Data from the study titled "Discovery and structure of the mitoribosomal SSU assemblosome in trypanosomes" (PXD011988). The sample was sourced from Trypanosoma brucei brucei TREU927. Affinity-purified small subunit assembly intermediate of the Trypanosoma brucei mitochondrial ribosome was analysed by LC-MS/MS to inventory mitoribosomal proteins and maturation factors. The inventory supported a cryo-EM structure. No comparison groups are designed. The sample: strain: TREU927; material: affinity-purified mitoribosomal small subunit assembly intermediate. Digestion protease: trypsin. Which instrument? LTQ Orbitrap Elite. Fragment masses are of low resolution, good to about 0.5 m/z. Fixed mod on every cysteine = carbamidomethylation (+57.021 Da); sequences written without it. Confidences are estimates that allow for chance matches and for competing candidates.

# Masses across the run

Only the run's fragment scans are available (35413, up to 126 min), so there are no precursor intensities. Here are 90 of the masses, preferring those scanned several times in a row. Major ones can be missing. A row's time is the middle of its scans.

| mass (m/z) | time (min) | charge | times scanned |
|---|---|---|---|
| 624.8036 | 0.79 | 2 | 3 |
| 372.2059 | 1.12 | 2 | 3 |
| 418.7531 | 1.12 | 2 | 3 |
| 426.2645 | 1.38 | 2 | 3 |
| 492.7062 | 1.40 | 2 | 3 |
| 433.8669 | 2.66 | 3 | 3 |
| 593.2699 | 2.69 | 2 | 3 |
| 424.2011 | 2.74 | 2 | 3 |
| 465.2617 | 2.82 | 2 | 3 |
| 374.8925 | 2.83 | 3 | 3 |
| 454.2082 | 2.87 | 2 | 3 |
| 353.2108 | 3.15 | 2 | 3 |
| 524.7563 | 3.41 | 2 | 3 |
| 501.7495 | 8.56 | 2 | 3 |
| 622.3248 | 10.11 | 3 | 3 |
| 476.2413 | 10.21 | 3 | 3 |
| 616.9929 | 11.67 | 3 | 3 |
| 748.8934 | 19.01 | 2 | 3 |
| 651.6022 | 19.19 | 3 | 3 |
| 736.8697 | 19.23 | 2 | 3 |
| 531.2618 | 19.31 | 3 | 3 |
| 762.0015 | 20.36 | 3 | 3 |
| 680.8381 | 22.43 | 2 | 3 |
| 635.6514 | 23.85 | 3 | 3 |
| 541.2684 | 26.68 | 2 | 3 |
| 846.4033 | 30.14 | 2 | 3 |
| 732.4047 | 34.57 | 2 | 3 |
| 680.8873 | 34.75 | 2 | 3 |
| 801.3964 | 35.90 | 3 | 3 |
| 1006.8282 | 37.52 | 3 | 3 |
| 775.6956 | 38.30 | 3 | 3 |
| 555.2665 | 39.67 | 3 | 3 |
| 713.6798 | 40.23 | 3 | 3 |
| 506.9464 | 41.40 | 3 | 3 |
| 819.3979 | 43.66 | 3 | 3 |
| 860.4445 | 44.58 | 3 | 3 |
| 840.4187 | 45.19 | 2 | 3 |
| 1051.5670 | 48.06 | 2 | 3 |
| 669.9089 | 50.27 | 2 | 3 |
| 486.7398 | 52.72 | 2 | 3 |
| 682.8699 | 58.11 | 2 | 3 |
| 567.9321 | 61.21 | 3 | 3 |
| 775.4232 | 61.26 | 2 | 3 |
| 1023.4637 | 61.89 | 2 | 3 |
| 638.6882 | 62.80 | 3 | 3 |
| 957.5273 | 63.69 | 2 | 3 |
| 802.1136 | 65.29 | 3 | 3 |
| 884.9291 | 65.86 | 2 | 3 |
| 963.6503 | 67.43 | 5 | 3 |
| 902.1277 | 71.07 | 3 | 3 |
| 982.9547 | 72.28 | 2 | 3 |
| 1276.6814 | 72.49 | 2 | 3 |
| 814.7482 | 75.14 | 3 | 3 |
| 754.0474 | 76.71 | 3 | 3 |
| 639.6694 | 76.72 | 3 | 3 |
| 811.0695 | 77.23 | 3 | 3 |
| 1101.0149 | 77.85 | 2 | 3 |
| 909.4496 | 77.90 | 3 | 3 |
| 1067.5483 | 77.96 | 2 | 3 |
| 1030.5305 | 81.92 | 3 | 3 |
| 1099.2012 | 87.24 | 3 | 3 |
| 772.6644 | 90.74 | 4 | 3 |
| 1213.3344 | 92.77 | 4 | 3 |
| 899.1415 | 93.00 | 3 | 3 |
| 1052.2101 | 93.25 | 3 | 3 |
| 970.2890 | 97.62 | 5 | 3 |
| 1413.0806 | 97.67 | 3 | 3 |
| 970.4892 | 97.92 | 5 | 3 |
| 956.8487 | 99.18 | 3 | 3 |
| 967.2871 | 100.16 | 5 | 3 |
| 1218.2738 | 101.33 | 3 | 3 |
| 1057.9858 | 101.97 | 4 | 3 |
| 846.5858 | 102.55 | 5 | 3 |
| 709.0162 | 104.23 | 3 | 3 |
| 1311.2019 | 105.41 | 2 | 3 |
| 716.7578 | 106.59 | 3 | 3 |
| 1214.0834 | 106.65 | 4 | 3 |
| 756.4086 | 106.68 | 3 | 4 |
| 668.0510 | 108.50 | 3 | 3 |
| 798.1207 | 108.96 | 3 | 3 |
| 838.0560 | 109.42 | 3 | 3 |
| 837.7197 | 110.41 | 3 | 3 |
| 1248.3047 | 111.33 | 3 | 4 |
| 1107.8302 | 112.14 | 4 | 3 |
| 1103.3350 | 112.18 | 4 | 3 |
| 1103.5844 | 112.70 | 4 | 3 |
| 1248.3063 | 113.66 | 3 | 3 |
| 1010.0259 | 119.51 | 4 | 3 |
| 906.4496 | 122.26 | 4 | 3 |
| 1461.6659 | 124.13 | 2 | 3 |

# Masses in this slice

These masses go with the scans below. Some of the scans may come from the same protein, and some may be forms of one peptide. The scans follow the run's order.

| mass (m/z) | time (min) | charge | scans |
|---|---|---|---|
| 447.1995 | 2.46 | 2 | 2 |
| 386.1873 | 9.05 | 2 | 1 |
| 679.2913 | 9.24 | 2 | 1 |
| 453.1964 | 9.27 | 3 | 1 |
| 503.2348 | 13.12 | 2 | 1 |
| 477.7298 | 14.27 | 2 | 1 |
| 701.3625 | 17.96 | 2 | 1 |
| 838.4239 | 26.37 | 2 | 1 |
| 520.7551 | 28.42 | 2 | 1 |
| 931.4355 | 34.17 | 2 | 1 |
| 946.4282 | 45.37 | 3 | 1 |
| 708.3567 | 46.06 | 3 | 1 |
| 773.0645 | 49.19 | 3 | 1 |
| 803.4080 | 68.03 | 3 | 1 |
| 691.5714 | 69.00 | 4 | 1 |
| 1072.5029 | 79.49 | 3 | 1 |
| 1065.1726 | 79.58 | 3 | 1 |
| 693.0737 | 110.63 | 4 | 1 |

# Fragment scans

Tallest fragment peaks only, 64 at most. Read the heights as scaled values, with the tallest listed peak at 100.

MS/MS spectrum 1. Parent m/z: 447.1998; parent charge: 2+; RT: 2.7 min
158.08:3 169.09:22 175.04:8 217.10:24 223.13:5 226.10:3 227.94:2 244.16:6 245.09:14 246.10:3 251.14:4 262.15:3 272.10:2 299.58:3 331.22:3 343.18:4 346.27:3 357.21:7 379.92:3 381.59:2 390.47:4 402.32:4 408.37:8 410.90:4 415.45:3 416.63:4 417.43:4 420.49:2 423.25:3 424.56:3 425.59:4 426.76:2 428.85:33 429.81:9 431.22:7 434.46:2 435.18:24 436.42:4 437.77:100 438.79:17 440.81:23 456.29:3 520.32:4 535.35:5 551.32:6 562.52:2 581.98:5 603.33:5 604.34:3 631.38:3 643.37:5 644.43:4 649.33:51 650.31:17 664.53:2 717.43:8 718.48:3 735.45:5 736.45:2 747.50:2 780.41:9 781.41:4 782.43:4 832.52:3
Matched peaks: 262.15 y2 +DK; 520.32 y4 +EE; 649.33 y5 +E; 780.41 y6 +M; 245.09 b2 +IM; 244.16 y2-H2O; 631.38 y5-H2O; 217.10 a2; 346.27 a3; 437.77 precursor-H2O^2+; 650.31 y5 M+1; 781.41 y6 M+1
Candidates, best first:
- IMEEEDK - 75%
Protein: Uncharacterized protein (TB927.1.4230, Q4GYF5), if the peptide is right

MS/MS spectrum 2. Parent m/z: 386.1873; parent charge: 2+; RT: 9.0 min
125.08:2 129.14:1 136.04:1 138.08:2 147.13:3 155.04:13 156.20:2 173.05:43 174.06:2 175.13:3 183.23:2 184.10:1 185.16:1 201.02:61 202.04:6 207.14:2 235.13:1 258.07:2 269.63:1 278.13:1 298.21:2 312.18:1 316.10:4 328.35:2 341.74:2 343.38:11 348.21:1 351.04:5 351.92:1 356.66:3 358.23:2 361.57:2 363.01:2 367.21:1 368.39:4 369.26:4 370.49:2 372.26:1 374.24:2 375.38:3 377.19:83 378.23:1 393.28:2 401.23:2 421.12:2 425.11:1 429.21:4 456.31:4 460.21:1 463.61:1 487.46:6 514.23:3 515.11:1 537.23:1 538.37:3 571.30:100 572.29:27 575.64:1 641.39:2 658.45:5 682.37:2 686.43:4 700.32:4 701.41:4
Matched peaks: 147.13 y1 +K; 514.23 y4 +YGF; 571.30 y5 +G; 700.32 y6 +E; 201.02 b2 +AE; 258.07 b3 +G; 173.05 a2; 377.19 precursor-H2O^2+; 572.29 y5 M+1
Candidates, best first:
- AEGYGFK - 99%
Protein: Uncharacterized protein (TB927.1.4230, Q4GYF5)

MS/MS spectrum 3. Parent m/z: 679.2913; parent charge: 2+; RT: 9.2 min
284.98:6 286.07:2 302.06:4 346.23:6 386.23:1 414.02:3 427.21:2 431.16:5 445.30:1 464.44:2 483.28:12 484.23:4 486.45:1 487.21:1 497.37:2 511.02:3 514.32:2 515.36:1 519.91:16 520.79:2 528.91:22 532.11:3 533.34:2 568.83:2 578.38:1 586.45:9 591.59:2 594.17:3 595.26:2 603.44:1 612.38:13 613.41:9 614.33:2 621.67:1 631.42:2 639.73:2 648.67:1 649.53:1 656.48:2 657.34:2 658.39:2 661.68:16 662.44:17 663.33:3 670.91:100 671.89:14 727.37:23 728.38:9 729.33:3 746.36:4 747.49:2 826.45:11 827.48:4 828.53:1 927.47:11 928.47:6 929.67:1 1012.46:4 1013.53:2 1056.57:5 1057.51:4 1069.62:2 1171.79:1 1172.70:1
Matched peaks: 346.23 y3 +GNR; 483.28 y4 +H; 612.38 y5 +E; 727.37 y6 +D; 826.45 y7 +V; 927.47 y8 +T; 464.44 y8^2+; 1056.57 y9 +E; 528.91 y9^2+; 586.45 y10^2+ +D; 302.06 b2 +WD; 431.16 b3 +E; 746.36 b6 +TVD; 1012.46 b8 +EH; 519.91 y9-H2O^2+; 514.32 b4-H2O; 484.23 y4 M+1; 747.49 b6 M+1; 827.48 y7 M+1; 928.47 y8 M+1; 1013.53 b8 M+1
Candidates, best first:
- WDETVDEHGNR - 99%
Protein: Uncharacterized protein (TB927.1.4230, Q4GYF5)

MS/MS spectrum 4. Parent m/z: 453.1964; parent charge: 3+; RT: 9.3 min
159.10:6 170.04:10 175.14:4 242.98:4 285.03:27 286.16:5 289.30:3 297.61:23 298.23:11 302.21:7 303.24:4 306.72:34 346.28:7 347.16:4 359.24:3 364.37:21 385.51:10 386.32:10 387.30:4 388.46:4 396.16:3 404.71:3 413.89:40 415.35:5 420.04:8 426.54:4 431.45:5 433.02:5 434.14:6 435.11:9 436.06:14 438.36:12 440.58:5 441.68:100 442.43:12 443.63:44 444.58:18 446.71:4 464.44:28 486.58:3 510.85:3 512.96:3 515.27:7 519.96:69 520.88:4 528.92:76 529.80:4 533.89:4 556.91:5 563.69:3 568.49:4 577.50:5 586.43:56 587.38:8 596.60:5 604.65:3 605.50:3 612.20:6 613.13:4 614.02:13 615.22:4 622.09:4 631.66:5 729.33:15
Same neutral mass as scan 3, in a different charge state and at about the same time. Recurring here: that scan's b2, y3, y5, y8^2+, y9^2+ and y10^2+.
Matched peaks: 175.14 y1 +R; 289.30 y2 +N; 346.28 y3 +G; 612.20 y5 +EH; 306.72 y5^2+; 364.37 y6^2+ +D; 413.89 y7^2+ +V; 464.44 y8^2+ +T; 528.92 y9^2+ +E; 586.43 y10^2+ +D; 302.21 b2 +WD; 438.36 b7^2+; 297.61 y5-H2O^2+; 519.96 y9-H2O^2+
Candidates, best first:
- WDETVDEHGNR - 99%
Protein: Uncharacterized protein (TB927.1.4230, Q4GYF5)

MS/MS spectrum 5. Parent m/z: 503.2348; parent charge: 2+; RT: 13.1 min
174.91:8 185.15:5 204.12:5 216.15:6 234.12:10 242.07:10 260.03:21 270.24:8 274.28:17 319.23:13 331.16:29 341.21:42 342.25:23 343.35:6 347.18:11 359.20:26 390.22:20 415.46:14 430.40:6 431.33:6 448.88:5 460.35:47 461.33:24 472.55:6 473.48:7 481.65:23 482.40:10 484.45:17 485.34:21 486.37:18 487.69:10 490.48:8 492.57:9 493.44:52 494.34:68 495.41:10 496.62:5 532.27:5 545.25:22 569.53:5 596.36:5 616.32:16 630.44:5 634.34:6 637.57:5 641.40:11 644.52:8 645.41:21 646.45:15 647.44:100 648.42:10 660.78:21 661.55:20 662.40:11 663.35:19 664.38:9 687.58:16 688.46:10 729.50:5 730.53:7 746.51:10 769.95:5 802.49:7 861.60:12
Matched peaks: 204.12 y2 +GK; 319.23 y3 +D; 390.22 y4 +A; 647.44 y6 +WA; 746.51 y7 +V; 861.60 y8 +D; 260.03 b3 +GSD; 359.20 b4 +V; 545.25 b5 +W; 616.32 b6 +A; 802.49 b8 +AD; 242.07 b3-H2O; 341.21 b4-H2O; 331.16 a4; 494.34 precursor-H2O^2+; 648.42 y6 M+1
Candidates, best first:
- GSDVWAADGK - 99%
Protein: Cytochrome c oxidase VIII (COX VIII), putative (Tb04.3I12.400, Q583E7)

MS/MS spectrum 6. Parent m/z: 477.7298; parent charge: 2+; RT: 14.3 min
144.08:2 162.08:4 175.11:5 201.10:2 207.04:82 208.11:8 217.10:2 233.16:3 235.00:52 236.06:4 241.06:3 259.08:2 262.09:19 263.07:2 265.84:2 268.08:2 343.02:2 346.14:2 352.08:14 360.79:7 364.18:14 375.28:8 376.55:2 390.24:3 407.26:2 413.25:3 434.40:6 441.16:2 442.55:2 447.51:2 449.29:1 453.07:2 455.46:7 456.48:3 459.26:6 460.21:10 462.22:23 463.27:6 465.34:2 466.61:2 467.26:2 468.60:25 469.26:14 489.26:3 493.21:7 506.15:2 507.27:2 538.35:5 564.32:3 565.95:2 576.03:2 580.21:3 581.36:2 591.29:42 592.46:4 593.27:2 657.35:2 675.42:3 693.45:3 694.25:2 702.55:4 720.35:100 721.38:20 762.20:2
Matched peaks: 175.11 y1 +R; 262.09 y2 +S; 375.28 y3 +I; 462.22 y4 +S; 591.29 y5 +E; 720.35 y6 +E; 235.00 b2 +SF; 364.18 b3 +E; 493.21 b4 +E; 580.21 b5 +S; 693.45 b6 +I; 207.04 a2; 468.60 precursor-H2O^2+; 463.27 y4 M+1; 592.46 y5 M+1; 721.38 y6 M+1
Candidates, best first:
- SFEESISR - 99%
Protein: Uncharacterized protein (TB927.1.4230, Q4GYF5)

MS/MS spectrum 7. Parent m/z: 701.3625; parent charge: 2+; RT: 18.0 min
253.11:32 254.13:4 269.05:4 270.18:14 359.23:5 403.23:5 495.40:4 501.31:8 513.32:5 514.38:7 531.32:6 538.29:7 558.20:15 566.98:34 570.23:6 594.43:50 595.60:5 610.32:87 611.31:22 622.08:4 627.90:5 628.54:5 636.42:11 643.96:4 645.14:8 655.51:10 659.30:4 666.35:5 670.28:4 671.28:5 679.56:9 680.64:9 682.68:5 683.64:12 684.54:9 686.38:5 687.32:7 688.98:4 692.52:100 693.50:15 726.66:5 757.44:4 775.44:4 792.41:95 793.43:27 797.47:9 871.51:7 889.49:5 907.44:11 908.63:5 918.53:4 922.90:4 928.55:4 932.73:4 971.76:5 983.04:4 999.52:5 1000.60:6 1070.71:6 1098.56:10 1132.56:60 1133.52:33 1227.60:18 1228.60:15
Matched peaks: 403.23 y3 +VER; 531.32 y5 +GA; 792.41 y7 +FN; 907.44 y8 +D; 1132.56 y10 +PQ; 566.98 y10^2+; 270.18 b2 +IR; 495.40 b4 +PQ; 610.32 b5 +D; 757.44 b6 +F; 871.51 b7 +N; 928.55 b8 +G; 999.52 b9 +A; 1098.56 b10 +V; 1227.60 b11 +E; 513.32 y5-H2O; 775.44 y7-NH3; 889.49 y8-H2O; 253.11 b2-NH3; 692.52 precursor-H2O^2+; 611.31 b5 M+1; 793.43 y7 M+1; 908.63 y8 M+1; 1133.52 y10 M+1; 1228.60 b11 M+1
Candidates, best first:
- IRPQDFNGAVER - 99%
Protein: Uncharacterized protein (TB927.1.4230, Q4GYF5)

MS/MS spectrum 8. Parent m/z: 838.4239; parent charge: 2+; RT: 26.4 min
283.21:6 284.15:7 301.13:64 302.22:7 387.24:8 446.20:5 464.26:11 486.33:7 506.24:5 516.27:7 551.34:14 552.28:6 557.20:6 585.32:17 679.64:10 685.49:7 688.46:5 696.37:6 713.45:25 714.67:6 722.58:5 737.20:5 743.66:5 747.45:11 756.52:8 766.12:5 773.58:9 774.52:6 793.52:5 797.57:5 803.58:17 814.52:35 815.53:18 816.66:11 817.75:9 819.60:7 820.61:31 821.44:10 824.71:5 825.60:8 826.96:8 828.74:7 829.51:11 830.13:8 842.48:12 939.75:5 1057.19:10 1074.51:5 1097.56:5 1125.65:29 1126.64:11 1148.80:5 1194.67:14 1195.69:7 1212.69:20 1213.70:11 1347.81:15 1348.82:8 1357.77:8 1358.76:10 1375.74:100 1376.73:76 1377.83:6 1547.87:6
Matched peaks: 301.13 y3 +PGK; 464.26 y4 +Y; 551.34 y5 +S; 387.24 b3 +RTE; 486.33 b4 +V; 585.32 b5 +V; 713.45 b6 +Q; 842.48 b7 +E; 1125.65 b9 +PW; 1212.69 b10 +S; 1375.74 b11 +Y; 688.46 b11^2+; 283.21 y3-H2O; 284.15 y3-NH3; 446.20 y4-H2O; 1074.51 y9-NH3; 696.37 b6-NH3; 825.60 b7-NH3; 1194.67 b10-H2O; 1357.77 b11-H2O; 1358.76 b11-NH3; 685.49 a6; 814.52 a7; 1097.56 a9; 829.51 precursor-H2O^2+; 552.28 y5 M+1; 1126.64 b9 M+1; 1213.70 b10 M+1; 1376.73 b11 M+1
Candidates, best first:
- RTEVVQEPWSYPGK - 99%
Protein: Uncharacterized protein (TB927.1.4230, Q4GYF5)

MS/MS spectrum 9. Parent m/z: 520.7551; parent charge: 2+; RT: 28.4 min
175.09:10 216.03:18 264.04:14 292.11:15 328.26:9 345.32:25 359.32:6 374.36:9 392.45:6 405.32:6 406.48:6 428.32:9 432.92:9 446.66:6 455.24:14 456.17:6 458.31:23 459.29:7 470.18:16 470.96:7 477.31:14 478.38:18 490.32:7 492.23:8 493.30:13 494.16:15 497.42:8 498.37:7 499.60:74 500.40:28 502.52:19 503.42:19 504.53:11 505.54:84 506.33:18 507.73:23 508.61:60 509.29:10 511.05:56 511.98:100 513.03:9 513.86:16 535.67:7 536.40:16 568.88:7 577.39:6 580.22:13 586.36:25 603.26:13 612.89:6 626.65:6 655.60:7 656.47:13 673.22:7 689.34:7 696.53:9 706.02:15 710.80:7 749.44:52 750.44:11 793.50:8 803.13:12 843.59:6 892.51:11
Matched peaks: 175.09 y1 +R; 345.32 y3 +GI; 458.31 y4 +L; 586.36 y5 +Q; 749.44 y6 +Y; 292.11 b2 +CM; 455.24 b3 +Y; 328.26 y3-NH3; 264.04 a2; 511.98 precursor-H2O^2+; 459.29 y4 M+1; 750.44 y6 M+1
Candidates, best first:
- CMYQLGIR - 98%
Protein: Cytochrome c oxidase VIII (COX VIII), putative (Tb04.3I12.400, Q583E7)

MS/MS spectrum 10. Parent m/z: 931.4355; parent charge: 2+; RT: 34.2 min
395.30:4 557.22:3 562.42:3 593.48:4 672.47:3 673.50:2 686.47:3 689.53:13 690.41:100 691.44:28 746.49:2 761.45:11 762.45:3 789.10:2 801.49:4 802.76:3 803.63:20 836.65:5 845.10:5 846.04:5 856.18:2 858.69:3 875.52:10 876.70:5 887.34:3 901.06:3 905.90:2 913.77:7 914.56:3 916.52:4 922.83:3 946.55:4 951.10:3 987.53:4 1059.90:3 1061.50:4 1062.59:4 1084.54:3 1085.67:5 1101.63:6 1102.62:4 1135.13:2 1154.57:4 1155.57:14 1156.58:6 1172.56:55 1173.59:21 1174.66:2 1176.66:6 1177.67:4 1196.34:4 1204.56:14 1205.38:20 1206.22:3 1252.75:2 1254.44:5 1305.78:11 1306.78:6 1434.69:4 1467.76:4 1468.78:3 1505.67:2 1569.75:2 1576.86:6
Matched peaks: 395.30 y3 +TFK; 593.48 y5 +PT; 690.41 y6 +P; 761.45 y7 +A; 875.52 y8 +N; 946.55 y9 +A; 1061.50 y10 +D; 1176.66 y11 +D; 1305.78 y12 +E; 1434.69 y13 +E; 1505.67 y14 +A; 1576.86 y15 +A; 789.10 y15^2+; 557.22 b5; 686.47 b6 +E; 801.49 b7 +D; 916.52 b8 +D; 987.53 b9 +A; 1101.63 b10 +N; 1172.56 b11 +A; 1467.76 b14 +PPT; 672.47 y6-H2O; 1084.54 b10-NH3; 1154.57 b11-H2O; 1155.57 b11-NH3; 691.44 y6 M+1; 762.45 y7 M+1; 876.70 y8 M+1; 1062.59 y10 M+1; 1102.62 b10 M+1; 1156.58 b11-NH3 M+1; 1173.59 b11 M+1; 1177.67 y11 M+1; 1306.78 y12 M+1; 1468.78 b14 M+1
Candidates, best first:
- VWAAEEDDANAPPTTFK - 99%
Protein: Uncharacterized protein (TB927.1.4230, Q4GYF5)

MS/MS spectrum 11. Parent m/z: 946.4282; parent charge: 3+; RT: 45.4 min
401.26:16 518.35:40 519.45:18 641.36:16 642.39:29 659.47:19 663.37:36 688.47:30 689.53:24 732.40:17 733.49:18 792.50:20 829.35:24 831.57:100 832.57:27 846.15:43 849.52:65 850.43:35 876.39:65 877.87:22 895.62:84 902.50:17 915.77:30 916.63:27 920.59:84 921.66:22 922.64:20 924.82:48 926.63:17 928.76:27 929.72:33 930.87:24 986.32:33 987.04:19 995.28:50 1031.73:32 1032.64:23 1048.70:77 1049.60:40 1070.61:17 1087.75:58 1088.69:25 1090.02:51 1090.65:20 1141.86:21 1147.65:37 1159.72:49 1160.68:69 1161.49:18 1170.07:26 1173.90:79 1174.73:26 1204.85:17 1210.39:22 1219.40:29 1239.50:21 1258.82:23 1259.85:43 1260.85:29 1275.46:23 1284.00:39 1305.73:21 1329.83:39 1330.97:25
Matched peaks: 401.26 y3 +EPR; 663.37 y5 +YV; 792.50 y6 +E; 849.52 y7 +G; 920.59 y8 +A; 1048.70 y9 +Q; 1147.65 y10 +V; 688.47 y12^2+ +DL; 876.39 y15^2+ +PDY; 1090.02 y19^2+; 659.47 b6; 846.15 b15^2+; 895.62 b16^2+ +V; 995.28 b18^2+ +QA; 1219.40 b22^2+; 1284.00 b23^2+ +E; 902.50 y8-H2O; 642.39 b6-NH3; 1070.61 b10-NH3; 641.36 b6-H2O or b12-H2O^2+; 1087.75 b10 or b20^2+; 850.43 y7 M+1; 921.66 y8 M+1; 1049.60 y9 M+1
Candidates, best first:
- QGKETDPSEDPDYDLVQAGEYVEPR - 99%
Protein: Uncharacterized protein (TB927.1.4230, Q4GYF5)

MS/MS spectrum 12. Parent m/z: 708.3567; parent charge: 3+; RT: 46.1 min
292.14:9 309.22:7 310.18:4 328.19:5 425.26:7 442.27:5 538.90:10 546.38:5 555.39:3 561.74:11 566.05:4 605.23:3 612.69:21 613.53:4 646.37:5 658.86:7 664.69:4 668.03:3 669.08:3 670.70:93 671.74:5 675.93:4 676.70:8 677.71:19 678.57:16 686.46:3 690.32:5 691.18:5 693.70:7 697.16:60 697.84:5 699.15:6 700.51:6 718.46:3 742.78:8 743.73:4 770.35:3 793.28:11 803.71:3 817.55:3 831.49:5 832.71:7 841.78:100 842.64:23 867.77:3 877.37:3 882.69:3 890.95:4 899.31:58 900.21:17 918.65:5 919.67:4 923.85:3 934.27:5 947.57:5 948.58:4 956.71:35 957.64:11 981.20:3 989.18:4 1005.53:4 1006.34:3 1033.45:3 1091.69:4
Matched peaks: 538.90 y9^2+; 612.69 y10^2+ +F; 677.71 y11^2+ +M; 742.78 y12^2+ +E; 793.28 y13^2+ +T; 841.78 y14^2+ +P; 561.74 y14^3+; 899.31 y15^2+ +D; 956.71 y16^2+ +D; 670.70 y17^3+ +P; 442.27 b4
Candidates, best first:
- NPDDPTEMFPRPPQQILK - 99%
Protein: Uncharacterized protein (TB927.1.4230, Q4GYF5)

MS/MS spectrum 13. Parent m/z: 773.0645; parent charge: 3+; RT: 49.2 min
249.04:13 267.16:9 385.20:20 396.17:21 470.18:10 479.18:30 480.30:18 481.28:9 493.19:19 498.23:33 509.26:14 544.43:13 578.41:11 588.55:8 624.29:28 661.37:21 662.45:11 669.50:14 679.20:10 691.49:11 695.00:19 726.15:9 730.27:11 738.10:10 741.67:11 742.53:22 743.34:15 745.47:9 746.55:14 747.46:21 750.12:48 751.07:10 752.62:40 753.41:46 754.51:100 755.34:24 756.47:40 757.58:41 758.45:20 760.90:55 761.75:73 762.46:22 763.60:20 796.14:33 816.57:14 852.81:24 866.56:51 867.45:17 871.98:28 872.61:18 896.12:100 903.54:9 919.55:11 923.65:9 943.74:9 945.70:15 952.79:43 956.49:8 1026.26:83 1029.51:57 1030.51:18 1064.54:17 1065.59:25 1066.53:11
Matched peaks: no ion series assigned
Candidates, best first: none found

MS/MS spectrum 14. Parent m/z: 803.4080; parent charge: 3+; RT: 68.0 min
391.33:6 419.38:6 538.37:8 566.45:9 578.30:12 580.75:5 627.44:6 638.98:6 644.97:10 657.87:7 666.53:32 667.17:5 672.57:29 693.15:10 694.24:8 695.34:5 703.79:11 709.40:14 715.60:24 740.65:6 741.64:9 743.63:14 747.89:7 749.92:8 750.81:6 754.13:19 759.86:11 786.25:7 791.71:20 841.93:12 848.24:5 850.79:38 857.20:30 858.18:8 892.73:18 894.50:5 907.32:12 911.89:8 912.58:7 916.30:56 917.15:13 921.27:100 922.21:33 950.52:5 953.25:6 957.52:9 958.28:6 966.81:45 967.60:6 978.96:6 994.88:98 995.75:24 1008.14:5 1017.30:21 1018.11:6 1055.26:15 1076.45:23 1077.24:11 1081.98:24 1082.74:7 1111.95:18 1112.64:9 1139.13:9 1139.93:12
Matched peaks: 578.30 y5; 709.40 y6 +M; 743.63 b12^2+; 850.79 b14^2+ +LT; 916.30 b15^2+ +M; 966.81 b16^2+ +T; 644.97 b16^3+; 1017.30 b17^2+ +T; 1081.98 b18^2+ +E; 1139.13 b19^2+ +D; 759.86 b19^3+; 957.52 b16-H2O^2+; 1008.14 b17-H2O^2+
Candidates, best first:
- FIKPYFHINPPMLTMTTEDL - 60%
Protein: Cytochrome c oxidase VIII (COX VIII), putative (Tb04.3I12.400, Q583E7), if the peptide is right

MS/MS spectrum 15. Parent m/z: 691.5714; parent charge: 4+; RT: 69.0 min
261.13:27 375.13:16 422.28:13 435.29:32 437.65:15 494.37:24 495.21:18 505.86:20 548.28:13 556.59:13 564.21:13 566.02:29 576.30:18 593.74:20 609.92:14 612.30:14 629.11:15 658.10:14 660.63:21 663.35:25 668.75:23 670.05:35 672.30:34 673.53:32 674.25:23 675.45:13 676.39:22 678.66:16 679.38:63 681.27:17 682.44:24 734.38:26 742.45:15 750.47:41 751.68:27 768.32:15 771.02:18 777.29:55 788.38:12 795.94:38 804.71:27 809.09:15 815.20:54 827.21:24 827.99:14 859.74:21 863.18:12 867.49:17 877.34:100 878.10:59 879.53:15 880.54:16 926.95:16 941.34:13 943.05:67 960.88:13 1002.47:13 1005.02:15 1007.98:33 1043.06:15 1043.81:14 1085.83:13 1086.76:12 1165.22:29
Matched peaks: 435.29 y3 +IFR; 564.21 y4 +E; 679.38 y5 +D; 750.47 y6 +A; 879.53 y7 +E; 505.86 y8^2+ +M; 827.21 y13^2+; 941.34 y15^2+ +DI; 494.37 b4; 556.59 b10^2+; 795.94 b14^2+; 877.34 b15^2+ +Y; 943.05 b16^2+ +M; 672.30 b17^3+ +E; 1043.06 b18^2+ +A; 1165.22 b20^2+ +DE; 777.29 y12^2+ or b20^3+
Candidates, best first:
- WHVANTSSDIVGHWYMEADEIFR - 99%
Protein: Uncharacterized protein (TB927.1.4230, Q4GYF5)

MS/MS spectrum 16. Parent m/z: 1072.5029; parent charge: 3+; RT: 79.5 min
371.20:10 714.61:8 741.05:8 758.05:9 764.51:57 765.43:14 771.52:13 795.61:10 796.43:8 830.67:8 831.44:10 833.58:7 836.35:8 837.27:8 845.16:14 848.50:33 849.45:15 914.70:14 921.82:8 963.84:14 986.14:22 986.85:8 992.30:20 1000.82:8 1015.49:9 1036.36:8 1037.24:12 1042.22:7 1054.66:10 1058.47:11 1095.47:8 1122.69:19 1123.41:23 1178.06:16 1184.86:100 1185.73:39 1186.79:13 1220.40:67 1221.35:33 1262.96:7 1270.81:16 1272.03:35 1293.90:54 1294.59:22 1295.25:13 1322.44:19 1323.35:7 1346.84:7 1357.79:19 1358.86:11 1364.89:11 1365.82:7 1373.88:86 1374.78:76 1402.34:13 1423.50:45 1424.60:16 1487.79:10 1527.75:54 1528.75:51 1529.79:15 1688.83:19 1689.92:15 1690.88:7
Matched peaks: no ion series assigned
Candidates, best first: no reliable match

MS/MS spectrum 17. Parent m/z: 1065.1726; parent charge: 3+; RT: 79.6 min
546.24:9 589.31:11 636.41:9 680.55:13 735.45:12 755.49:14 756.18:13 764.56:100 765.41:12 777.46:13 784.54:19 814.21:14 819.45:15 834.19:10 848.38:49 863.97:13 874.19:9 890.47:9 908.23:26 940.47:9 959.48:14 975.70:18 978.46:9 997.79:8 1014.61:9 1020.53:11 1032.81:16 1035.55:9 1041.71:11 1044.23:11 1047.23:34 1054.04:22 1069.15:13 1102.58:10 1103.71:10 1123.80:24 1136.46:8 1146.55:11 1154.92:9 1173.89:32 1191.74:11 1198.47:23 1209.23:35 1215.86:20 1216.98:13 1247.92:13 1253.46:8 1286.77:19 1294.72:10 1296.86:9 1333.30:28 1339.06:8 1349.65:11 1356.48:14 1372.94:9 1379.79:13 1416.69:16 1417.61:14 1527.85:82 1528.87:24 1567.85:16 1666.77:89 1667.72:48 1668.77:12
Matched peaks: 1123.80 y9; 1286.77 y10 +Y; 1527.85 y13 +PGS; 764.56 y13^2+; 814.21 y14^2+ +V; 908.23 y16^2+ +GM; 1209.23 y22^2+; 777.46 b6; 1379.79 b12; 1567.85 b14 +GM; 784.54 b14^2+; 1666.77 b15 +V; 834.19 b15^2+; 1416.69 b25^2+; 1041.71 b9-NH3; 848.38 b7 or y7; 1173.89 y21^2+ or b21^2+; 1528.87 y13 M+1; 1667.72 b15 M+1
Candidates, best first:
- LEQVCFAPLSAYGMVPGSYCDPLLYNTK - 90%
Protein: Uncharacterized protein (TB927.1.4230, Q4GYF5)

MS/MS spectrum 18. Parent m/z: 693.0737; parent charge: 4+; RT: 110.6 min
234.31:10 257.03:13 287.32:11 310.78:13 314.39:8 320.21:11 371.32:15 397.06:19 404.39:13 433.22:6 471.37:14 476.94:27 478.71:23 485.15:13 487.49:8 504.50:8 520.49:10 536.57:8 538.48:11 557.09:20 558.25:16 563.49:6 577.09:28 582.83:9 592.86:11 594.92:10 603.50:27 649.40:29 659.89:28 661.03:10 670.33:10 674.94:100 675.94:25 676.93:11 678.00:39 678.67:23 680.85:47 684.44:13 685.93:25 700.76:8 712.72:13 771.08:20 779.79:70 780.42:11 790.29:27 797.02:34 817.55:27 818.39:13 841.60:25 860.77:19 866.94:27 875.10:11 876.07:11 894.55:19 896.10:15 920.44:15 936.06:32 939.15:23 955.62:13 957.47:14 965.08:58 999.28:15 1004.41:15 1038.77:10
Matched peaks: no ion series assigned
Candidates, best first: unidentified

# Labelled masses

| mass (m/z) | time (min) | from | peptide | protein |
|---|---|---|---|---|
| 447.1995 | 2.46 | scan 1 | IMEEEDK (uncertain) | Uncharacterized protein (Q4GYF5), if the peptide is right |
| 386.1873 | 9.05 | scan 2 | AEGYGFK | Uncharacterized protein (Q4GYF5) |
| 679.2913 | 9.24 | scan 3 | WDETVDEHGNR | Uncharacterized protein (Q4GYF5) |
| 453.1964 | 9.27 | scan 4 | WDETVDEHGNR | Uncharacterized protein (Q4GYF5) |
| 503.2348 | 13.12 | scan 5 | GSDVWAADGK | Tb04.3I12.400 |
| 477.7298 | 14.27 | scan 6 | SFEESISR | Uncharacterized protein (Q4GYF5) |
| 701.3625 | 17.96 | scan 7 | IRPQDFNGAVER | Uncharacterized protein (Q4GYF5) |
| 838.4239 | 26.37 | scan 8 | RTEVVQEPWSYPGK | Uncharacterized protein (Q4GYF5) |
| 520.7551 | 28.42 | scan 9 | CMYQLGIR | Tb04.3I12.400 |
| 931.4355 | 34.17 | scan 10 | VWAAEEDDANAPPTTFK | Uncharacterized protein (Q4GYF5) |
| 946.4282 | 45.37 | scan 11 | QGKETDPSEDPDYDLVQAGEYVEPR | Uncharacterized protein (Q4GYF5) |
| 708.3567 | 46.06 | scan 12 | NPDDPTEMFPRPPQQILK | Uncharacterized protein (Q4GYF5) |
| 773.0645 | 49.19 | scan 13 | unknown | - |
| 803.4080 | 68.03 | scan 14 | FIKPYFHINPPMLTMTTEDL (uncertain) | Tb04.3I12.400, if the peptide is right |
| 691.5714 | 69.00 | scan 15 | WHVANTSSDIVGHWYMEADEIFR | Uncharacterized protein (Q4GYF5) |
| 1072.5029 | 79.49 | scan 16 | unknown | - |
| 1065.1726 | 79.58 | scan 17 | LEQVCFAPLSAYGMVPGSYCDPLLYNTK | Uncharacterized protein (Q4GYF5) |
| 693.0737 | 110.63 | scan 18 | unknown | - |

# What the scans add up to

- Scans 2, 3, 4, 6, 7, 8, 10, 11, 12, 15 and 17: 10 peptides of Uncharacterized protein (TB927.1.4230, Q4GYF5). These scans cover residues 18-34, 76-103, 110-132, 140-168, 207-213, 244-269, 280-304 and 386-393 of its 426 residues. Scan 1 may belong here too.
- Scans 5 and 9: 2 peptides of Cytochrome c oxidase VIII (COX VIII), putative (Tb04.3I12.400, Q583E7). These scans cover residues 63-70 and 128-137 of its 157 residues. Scan 14 may belong here too.